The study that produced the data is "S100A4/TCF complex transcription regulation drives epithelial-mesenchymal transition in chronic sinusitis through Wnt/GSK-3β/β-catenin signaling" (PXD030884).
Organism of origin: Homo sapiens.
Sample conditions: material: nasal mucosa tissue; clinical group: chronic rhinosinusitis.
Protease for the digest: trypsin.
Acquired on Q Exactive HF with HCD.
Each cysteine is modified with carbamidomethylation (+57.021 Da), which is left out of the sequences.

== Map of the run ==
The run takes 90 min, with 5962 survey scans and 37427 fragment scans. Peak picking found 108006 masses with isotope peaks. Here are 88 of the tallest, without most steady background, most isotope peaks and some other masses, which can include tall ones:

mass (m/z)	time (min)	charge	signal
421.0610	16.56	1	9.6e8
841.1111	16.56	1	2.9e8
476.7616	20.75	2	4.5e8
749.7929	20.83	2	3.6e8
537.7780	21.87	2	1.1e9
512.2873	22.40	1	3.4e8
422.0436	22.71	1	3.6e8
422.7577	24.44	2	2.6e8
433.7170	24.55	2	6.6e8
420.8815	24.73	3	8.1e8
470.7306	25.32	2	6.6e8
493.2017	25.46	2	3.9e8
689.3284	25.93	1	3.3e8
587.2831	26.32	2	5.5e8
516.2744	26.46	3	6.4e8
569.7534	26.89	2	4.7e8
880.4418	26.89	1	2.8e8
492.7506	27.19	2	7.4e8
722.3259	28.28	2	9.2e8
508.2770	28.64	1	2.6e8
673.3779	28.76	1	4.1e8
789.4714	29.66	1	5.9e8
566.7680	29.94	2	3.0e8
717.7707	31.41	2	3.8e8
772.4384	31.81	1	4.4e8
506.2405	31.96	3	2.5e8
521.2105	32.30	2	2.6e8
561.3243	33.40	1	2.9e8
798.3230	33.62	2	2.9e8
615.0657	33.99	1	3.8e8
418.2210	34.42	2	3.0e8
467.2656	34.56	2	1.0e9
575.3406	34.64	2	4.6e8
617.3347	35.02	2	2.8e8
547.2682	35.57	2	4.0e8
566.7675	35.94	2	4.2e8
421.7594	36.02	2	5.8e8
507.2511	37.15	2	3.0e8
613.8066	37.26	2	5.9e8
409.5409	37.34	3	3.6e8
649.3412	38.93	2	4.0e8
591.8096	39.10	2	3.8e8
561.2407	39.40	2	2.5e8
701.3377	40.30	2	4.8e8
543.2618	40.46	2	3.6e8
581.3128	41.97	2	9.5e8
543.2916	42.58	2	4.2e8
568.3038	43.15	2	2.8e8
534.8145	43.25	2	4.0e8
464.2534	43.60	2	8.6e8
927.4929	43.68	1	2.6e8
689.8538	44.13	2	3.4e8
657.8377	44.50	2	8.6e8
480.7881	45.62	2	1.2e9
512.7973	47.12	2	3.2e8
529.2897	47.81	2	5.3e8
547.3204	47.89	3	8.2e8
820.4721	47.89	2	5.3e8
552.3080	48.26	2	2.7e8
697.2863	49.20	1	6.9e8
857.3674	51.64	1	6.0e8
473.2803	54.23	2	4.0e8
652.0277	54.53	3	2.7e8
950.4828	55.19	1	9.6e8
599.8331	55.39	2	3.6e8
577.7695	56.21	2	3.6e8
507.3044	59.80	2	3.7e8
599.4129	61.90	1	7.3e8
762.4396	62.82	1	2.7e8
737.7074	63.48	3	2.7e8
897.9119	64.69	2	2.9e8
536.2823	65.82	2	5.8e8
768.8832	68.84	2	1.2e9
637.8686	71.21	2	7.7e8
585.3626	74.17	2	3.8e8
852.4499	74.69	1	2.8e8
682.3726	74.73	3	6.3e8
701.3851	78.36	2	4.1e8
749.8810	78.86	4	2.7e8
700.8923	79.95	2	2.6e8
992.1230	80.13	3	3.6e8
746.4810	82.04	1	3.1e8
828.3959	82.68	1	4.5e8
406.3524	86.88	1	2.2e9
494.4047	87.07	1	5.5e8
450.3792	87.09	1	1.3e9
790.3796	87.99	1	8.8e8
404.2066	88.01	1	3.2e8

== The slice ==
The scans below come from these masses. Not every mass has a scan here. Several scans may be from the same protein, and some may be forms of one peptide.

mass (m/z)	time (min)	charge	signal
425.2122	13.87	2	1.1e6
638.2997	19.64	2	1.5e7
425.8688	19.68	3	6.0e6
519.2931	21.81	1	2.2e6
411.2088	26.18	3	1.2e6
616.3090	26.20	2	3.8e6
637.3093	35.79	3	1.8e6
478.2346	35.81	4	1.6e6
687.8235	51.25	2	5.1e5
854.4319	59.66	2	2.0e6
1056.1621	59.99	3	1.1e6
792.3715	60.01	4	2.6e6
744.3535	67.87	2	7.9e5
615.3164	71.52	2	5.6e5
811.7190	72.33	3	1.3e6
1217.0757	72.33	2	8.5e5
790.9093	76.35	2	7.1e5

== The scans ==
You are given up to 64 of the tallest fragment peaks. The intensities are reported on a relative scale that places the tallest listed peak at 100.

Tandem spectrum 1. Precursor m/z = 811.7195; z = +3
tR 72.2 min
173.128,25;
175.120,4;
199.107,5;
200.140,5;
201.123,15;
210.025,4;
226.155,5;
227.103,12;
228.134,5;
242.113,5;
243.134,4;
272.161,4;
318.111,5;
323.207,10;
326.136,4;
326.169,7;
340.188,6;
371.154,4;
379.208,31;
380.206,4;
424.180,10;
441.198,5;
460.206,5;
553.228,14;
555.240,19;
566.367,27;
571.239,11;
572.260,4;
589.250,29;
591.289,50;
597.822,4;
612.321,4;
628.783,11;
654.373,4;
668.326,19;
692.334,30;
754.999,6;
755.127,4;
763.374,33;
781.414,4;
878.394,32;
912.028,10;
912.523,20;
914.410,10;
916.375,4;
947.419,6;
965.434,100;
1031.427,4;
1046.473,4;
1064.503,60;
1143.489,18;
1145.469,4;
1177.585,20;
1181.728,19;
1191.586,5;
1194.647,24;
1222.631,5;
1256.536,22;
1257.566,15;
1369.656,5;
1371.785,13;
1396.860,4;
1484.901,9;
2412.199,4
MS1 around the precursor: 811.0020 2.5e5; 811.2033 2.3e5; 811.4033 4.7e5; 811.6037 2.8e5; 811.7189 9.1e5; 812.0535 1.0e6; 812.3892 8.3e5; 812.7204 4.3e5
Ion assignments:
y1: 175.120
y3: 379.208
y5: 591.289
y6: 692.334
y7: 763.374
y8: 878.394
y9: 965.434
y10: 1064.503
y11: 1177.585
b5: 460.206
b6: 589.250
b9: 914.410
b11: 1143.489
b13: 1369.656
y9-H2O: 947.419
b3-H2O: 242.113
b4-H2O: 371.154
b6-H2O: 571.239
int TP: 199.107
int NL-CO: 200.140
int EP: 227.103
int NL: 228.134
int PEV: 326.169
int PEVD: 441.198
int PEVDN: 555.240
int PEVDNL: 668.326
Peptide call: ASTEAEPEVDNLLVSDATPDGFR
ID confidence: confident, 99%
Other possibilities: none close
Protein: a variant or close relative of Tenascin (TNC, P24821)

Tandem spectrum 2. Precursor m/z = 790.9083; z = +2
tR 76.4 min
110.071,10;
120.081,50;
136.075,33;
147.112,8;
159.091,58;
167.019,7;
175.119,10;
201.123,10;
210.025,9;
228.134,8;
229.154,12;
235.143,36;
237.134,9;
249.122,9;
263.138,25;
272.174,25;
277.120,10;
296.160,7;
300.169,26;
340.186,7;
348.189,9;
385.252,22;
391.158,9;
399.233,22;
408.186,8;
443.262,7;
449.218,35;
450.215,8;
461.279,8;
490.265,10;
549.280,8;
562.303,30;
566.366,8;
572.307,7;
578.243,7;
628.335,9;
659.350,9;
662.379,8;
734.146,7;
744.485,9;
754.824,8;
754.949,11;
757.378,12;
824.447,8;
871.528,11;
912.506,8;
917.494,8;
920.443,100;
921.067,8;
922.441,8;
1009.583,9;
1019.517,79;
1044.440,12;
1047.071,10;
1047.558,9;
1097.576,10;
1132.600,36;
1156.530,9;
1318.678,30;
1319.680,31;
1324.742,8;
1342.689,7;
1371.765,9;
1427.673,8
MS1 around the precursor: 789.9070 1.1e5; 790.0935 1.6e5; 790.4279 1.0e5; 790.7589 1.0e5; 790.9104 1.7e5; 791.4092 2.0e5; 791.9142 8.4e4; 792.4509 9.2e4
Ion assignments:
y2: 229.154
y3: 385.252
y5: 628.335
y6: 757.378
y7: 920.443
y8: 1019.517
y9: 1132.600
y10: 1318.678
b2: 263.138
b3: 449.218
b4: 562.303
b6: 824.447
a2: 235.143
int WL-CO: 272.174
int WL: 300.169
immonium Y: 136.075
immonium W: 159.091
y10 13C: 1319.680
Peptide call: YVWLVYEQDRPL
ID confidence: confident, 99%
Other possibilities: none close
Protein: Phosphatidylethanolamine-binding protein 1 (PEBP1, P30086)

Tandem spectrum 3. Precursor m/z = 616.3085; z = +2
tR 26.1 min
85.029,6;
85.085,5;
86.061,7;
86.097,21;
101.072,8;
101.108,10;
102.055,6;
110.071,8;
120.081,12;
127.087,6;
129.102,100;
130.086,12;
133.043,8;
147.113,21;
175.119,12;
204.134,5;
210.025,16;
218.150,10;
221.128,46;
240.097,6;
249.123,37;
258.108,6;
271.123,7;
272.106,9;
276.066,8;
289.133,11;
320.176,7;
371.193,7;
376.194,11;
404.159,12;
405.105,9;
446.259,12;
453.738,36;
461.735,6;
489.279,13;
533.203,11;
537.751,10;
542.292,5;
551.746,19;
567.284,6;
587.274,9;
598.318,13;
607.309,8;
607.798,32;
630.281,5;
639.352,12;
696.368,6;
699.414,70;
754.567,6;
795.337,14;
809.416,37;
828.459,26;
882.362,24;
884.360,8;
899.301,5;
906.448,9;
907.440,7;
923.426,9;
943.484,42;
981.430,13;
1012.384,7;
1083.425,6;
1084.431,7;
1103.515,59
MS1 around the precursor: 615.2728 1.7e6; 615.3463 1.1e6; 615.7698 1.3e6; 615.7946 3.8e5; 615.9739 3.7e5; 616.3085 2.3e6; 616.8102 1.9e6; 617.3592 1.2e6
Ion assignments:
y1: 175.119
y3: 376.194
y4: 489.279
y6: 699.414
y7: 828.459
y8: 943.484
y9: 1103.515
b2: 289.133
b3: 404.159
b4: 533.203
b2-H2O: 271.123
b2-NH3: 272.106
a1: 101.108
precursor-H2O²⁺: 607.309
precursor-NH3²⁺: 607.798
int CDE: 405.105
immonium L/I: 86.097
immonium E: 102.055
immonium C(cam): 133.043
Peptide call: KCDEPILSNR
ID confidence: confident, 99%
Other possibilities: none close
Protein: Phosphatidylethanolamine-binding protein 1 (PEBP1, P30086)

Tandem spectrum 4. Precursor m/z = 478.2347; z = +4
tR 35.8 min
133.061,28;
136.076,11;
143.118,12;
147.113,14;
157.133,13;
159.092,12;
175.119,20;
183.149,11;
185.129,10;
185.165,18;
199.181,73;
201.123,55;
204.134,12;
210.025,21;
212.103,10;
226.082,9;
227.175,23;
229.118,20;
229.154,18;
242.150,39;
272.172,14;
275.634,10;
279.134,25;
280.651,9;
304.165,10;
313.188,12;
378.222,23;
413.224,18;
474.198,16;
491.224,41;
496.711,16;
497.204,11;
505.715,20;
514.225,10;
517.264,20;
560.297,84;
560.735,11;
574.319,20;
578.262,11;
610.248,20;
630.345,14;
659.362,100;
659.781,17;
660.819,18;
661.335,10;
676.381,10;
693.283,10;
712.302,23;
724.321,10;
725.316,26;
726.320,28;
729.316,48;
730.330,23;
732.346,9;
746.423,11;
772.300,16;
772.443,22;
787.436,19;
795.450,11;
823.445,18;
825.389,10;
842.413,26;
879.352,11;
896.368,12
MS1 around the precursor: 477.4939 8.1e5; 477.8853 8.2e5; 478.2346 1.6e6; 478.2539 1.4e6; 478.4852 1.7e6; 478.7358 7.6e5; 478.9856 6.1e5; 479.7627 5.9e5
Ion assignments:
y1: 175.119
y3: 413.224
y4: 560.297
y4²⁺: 280.651
y5: 659.362
y6: 772.443
b8: 896.368
b9²⁺: 505.715
b5-NH3: 578.262
b6-NH3: 693.283
b8-NH3: 879.352
b9-H2O²⁺: 496.711
b9-NH3²⁺: 497.204
b10-H2O²⁺: 560.735
Peptide call: QEHTVDGENQIVFTHR
ID confidence: probable, 90%
Other possibilities: none close
Protein: Tenascin (TNC, P24821)

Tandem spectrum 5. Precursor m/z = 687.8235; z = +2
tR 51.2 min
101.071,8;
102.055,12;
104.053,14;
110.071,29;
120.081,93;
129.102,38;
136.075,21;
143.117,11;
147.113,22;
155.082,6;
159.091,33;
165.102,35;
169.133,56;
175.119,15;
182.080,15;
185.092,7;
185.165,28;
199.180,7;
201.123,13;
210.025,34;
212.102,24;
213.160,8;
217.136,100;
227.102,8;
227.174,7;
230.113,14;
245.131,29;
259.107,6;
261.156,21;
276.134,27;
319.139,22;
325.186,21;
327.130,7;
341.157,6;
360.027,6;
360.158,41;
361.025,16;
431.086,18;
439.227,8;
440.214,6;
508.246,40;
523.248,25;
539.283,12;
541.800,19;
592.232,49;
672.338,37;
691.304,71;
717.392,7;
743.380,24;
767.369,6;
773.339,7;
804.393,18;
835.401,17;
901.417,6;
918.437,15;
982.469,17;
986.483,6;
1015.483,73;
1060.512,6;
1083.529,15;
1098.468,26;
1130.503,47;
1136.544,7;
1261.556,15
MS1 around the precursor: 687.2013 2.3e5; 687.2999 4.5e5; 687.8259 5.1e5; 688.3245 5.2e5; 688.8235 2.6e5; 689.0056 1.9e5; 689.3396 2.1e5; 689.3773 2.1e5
Ion assignments:
y1: 182.080
y2: 319.139
y5: 592.232
y6: 691.304
y7: 804.393
y8: 918.437
y9: 1015.483
y9²⁺: 508.246
y10: 1130.503
y11: 1261.556
b2: 245.131
b3: 360.158
y8-NH3: 901.417
a2: 217.136
int IV-CO: 185.165
int PN: 212.102
int IV: 213.160
int PNI: 325.186
int DPN: 327.130
int DPNI: 440.214
immonium E: 102.055
immonium M: 104.053
immonium H: 110.071
immonium Y: 136.075
Peptide call: IMDPNIVGSEHY
ID confidence: confident, 99%
Other possibilities: none close
Protein: ATP synthase F(1) complex subunit beta, mitochondrial (ATP5F1B, P06576)

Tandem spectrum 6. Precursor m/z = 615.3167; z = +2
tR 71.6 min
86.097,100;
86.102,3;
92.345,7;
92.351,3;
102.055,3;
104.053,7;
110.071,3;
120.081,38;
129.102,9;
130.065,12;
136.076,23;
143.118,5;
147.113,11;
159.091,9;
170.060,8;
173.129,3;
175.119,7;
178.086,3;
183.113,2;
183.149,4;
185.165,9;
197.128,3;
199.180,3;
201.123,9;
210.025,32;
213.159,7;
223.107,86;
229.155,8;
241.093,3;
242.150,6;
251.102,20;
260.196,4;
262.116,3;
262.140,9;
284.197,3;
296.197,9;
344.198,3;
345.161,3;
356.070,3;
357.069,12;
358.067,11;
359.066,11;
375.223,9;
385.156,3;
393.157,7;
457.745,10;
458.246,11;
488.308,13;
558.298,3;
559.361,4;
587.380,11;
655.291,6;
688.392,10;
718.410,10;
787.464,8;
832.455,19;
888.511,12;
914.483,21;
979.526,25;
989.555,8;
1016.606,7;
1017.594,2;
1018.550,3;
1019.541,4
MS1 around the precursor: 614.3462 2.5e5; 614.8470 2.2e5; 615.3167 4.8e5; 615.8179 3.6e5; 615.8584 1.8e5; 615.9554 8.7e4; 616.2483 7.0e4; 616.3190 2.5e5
Ion assignments:
y1: 147.113
y2: 262.140
y3: 375.223
y4: 488.308
y5: 587.380
y6: 718.410
y7: 832.455
y8: 979.526
b2: 251.102
y1-H2O: 129.102
a2: 223.107
int VL-CO: 185.165
int VL: 213.159
int FN: 262.116
int MVL: 344.198
int NMV: 345.161
int FNM: 393.157
int NMVL: 458.246
immonium L/I: 86.097
immonium M: 104.053
immonium F: 120.081
immonium Y: 136.076
Peptide call: SYFNMVLIDK
ID confidence: confident, 99%
Other possibilities: none close
Protein: Sushi repeat-containing protein SRPX2 (SRPX2, O60687)

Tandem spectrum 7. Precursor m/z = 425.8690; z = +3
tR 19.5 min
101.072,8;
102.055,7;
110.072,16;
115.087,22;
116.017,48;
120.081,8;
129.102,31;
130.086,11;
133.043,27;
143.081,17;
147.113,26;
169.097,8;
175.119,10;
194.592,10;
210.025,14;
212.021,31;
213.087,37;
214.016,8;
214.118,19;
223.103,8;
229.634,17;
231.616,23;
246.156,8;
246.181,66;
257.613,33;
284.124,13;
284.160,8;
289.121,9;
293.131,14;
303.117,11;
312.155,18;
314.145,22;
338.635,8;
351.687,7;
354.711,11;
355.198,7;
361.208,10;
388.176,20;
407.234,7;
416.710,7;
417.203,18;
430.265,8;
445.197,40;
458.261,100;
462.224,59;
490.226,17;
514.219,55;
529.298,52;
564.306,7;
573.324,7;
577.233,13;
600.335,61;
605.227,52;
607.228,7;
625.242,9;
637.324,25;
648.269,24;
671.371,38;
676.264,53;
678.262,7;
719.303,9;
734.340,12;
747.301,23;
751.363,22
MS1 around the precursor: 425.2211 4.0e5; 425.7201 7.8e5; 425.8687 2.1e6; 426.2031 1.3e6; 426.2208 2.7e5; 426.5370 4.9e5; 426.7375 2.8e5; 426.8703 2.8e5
Ion assignments:
y1: 147.113
y2: 246.181
y3: 361.208
y4: 458.261
y4²⁺: 229.634
y5: 529.298
y6: 600.335
y7: 671.371
b3: 388.176
b3²⁺: 194.592
b4: 445.197
b4²⁺: 223.103
b5: 605.227
b5²⁺: 303.117
b6: 676.264
b6²⁺: 338.635
b7: 747.301
y1-H2O: 129.102
y1-NH3: 130.086
a4: 417.203
a5: 577.233
a6: 648.269
a7: 719.303
int AA-CO: 115.087
int AA: 143.081
int AP: 169.097
int PD: 213.087
int AAA: 214.118
int APD: 284.124
int PDV: 312.155
immonium C(cam): 133.043
Peptide call: RACGCAAAPDVK
ID confidence: confident, 99%
Other possibilities: none close
Protein: Tenascin (TNC, P24821)

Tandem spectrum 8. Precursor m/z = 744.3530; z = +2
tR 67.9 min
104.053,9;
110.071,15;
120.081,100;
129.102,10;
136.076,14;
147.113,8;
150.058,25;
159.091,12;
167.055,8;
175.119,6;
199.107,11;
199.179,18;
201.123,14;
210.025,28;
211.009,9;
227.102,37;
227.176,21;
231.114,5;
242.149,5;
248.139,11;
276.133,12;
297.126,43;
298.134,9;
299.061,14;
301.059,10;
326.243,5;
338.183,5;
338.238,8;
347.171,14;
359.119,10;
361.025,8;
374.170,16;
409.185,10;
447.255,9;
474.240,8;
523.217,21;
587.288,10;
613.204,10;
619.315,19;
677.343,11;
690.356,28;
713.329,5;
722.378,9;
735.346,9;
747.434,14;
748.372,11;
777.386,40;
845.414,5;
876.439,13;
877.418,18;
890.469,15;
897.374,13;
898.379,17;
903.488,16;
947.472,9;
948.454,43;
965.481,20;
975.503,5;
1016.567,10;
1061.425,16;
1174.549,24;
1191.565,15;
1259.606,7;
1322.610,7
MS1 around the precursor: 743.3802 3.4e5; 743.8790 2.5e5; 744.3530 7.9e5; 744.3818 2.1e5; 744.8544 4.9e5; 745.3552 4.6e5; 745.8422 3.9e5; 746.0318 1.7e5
Ion assignments:
y1: 150.058
y2: 297.126
y4: 523.217
b2: 276.133
b3: 347.171
b9: 965.481
b11: 1191.565
b6-NH3: 677.343
b7-NH3: 748.372
b8-H2O: 876.439
b8-NH3: 877.418
b9-H2O: 947.472
b9-NH3: 948.454
b9-H2O²⁺: 474.240
b11-NH3: 1174.549
b11-H2O²⁺: 587.288
a2: 248.139
precursor-H2O²⁺: 735.346
int PE-CO: 199.107
int PE: 227.102
int PEF: 374.170
int HAEA: 409.185
int PIHAEA: 619.315
immonium M: 104.053
immonium H: 110.071
immonium F: 120.081
Peptide call: QFAPIHAEAPEFM
ID confidence: likely, 80%
Other possibilities: something unlisted (unlikely, 20%)
Protein: ATP synthase F(1) complex subunit beta, mitochondrial (ATP5F1B, P06576), if the peptide is right

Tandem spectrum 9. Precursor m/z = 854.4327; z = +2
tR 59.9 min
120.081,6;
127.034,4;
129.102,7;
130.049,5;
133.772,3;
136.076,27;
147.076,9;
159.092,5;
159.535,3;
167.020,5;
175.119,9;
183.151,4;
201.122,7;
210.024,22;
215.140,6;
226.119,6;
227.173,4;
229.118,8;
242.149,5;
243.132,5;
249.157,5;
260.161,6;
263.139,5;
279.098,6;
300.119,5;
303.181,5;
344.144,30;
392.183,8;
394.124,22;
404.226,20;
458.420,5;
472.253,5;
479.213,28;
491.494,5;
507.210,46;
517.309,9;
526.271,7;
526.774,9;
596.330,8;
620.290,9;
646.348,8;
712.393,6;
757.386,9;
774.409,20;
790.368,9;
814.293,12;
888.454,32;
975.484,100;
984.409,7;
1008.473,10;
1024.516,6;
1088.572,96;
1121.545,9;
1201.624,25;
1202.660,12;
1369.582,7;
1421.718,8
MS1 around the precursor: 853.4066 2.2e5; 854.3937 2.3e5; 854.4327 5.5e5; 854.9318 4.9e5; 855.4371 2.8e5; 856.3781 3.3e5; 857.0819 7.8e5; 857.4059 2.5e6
Ion assignments:
y1: 175.119
y2: 303.181
y3: 404.226
y4: 517.309
y5: 646.348
y6: 774.409
y7: 888.454
y8: 975.484
y9: 1088.572
b2: 229.118
b3: 344.144
b4: 507.210
b5: 620.290
y6-NH3: 757.386
a2: 201.122
a4: 479.213
int LT: 215.140
int EL: 243.132
int DY: 279.098
int DYL: 392.183
int DDY: 394.124
immonium Y: 136.076
Peptide call: IDDYLLSNQELTQR
ID confidence: confident, 99%
Other possibilities: none close
Protein: Sushi repeat-containing protein SRPX2 (SRPX2, O60687)

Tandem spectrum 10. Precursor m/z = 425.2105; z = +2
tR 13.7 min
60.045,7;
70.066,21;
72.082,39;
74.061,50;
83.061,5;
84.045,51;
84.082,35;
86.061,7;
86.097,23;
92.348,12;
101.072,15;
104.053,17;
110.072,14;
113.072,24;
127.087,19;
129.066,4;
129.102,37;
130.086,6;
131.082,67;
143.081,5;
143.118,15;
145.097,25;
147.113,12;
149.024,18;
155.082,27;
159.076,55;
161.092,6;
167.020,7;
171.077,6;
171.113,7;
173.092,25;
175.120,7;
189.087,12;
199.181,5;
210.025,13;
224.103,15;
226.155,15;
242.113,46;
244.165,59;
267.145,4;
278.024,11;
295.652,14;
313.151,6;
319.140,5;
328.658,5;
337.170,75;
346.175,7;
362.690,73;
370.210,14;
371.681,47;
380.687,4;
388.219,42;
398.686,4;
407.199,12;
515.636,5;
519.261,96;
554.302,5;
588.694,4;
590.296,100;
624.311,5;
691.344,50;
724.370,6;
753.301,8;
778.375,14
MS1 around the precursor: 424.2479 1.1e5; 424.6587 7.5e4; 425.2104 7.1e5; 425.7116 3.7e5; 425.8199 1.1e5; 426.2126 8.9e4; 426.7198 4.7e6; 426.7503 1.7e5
Ion assignments:
y1: 147.113
y2: 244.165
y4: 388.219
y5: 519.261
y6: 590.296
y6²⁺: 295.652
y7: 691.344
y7²⁺: 346.175
y8: 778.375
b2: 159.076
y1-H2O: 129.102
y1-NH3: 130.086
y2-H2O: 226.155
y4-H2O: 370.210
y7-H2O²⁺: 337.170
y8-H2O²⁺: 380.687
b3-H2O: 242.113
b4-H2O: 313.151
a2: 131.082
int TA-CO: 145.097
int TA-H2O: 155.082
int ST-CO: 161.092
int ST-H2O: 171.077
int TA: 173.092
int ST: 189.087
immonium S: 60.045
immonium P: 70.066
immonium T: 74.061
immonium K-NH3: 84.082
immonium M: 104.053
Peptide call: ASTAMGSPK
ID confidence: confident, 99%
Other possibilities: none close
Protein: a variant or close relative of Tenascin (TNC, P24821)

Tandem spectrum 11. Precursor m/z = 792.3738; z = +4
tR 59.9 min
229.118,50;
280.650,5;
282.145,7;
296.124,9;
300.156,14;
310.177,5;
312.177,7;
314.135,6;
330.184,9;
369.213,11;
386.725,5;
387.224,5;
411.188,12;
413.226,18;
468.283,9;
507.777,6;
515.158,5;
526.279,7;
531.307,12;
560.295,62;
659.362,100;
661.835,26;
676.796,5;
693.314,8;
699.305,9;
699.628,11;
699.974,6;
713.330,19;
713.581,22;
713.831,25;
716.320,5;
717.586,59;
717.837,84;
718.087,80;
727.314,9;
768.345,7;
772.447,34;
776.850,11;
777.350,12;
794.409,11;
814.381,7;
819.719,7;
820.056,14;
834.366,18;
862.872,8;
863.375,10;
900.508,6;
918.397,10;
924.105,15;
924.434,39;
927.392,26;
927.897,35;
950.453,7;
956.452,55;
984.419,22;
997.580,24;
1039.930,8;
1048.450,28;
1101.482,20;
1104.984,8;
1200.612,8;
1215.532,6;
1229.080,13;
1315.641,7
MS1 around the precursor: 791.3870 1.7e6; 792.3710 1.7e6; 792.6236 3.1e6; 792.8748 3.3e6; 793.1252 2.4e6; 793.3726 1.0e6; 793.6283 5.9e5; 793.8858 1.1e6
Against scan 4, the neutral mass is about 1256.56 Da heavier. The peaks in common include scan 4's y3, y4, y4²⁺, y5 and y6.
Ion assignments:
y2: 312.177
y3: 413.226
y4: 560.295
y4²⁺: 280.650
y5: 659.362
y5²⁺: 330.184
y6: 772.447
y6²⁺: 386.725
y7: 900.508
y8²⁺: 507.777
y10: 1200.612
y11: 1315.641
y21²⁺: 1229.080
y21³⁺: 819.719
y24³⁺: 924.105
y25³⁺: 956.452
y25⁴⁺: 717.586
b2: 229.118
b3: 300.156
b3-H2O: 282.145
int PSE-H2O: 296.124
int PSE: 314.135
int PPSE: 411.188
y6²⁺ 13C: 387.224
y25⁴⁺ 13C: 717.837
y25⁴⁺ 13C2: 718.087
y21³⁺ 13C: 820.056
y24³⁺ 13C: 924.434
Peptide call: DLAPPSEPSESFQEHTVDGENQIVFTHR
ID confidence: probable, 90%
Other possibilities: none close
Protein: Tenascin (TNC, P24821)

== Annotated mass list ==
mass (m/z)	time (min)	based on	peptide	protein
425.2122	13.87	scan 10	ASTAMGSPK	a variant or close relative of TNC
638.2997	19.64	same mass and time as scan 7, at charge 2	RACGCAAAPDVK	TNC
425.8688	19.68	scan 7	RACGCAAAPDVK	TNC
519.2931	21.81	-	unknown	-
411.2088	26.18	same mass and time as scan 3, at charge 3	KCDEPILSNR	PEBP1
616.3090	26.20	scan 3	KCDEPILSNR	PEBP1
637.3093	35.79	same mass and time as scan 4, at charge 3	QEHTVDGENQIVFTHR	TNC
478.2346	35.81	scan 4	QEHTVDGENQIVFTHR	TNC
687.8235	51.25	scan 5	IMDPNIVGSEHY	ATP5F1B
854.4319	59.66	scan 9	IDDYLLSNQELTQR	SRPX2
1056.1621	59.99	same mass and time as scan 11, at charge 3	DLAPPSEPSESFQEHTVDGENQIVFTHR	TNC
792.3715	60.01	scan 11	DLAPPSEPSESFQEHTVDGENQIVFTHR	TNC
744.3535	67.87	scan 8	QFAPIHAEAPEFM (uncertain)	ATP5F1B, if the peptide is right
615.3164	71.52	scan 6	SYFNMVLIDK	SRPX2
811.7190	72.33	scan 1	ASTEAEPEVDNLLVSDATPDGFR	a variant or close relative of TNC
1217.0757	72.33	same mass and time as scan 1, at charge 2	ASTEAEPEVDNLLVSDATPDGFR	a variant or close relative of TNC
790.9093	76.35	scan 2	YVWLVYEQDRPL	PEBP1

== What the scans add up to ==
- Scans 1, 4, 7, 10 and 11: 5 peptides of Tenascin (TNC, P24821) or of its close relatives.
- Scans 2 and 3: 2 peptides of Phosphatidylethanolamine-binding protein 1 (PEBP1, P30086). These scans cover residues 120-141 of its 187 residues.
- Scans 6 and 9: 2 peptides of Sushi repeat-containing protein SRPX2 (SRPX2, O60687). These scans cover residues 414-423 and 444-457 of its 465 residues.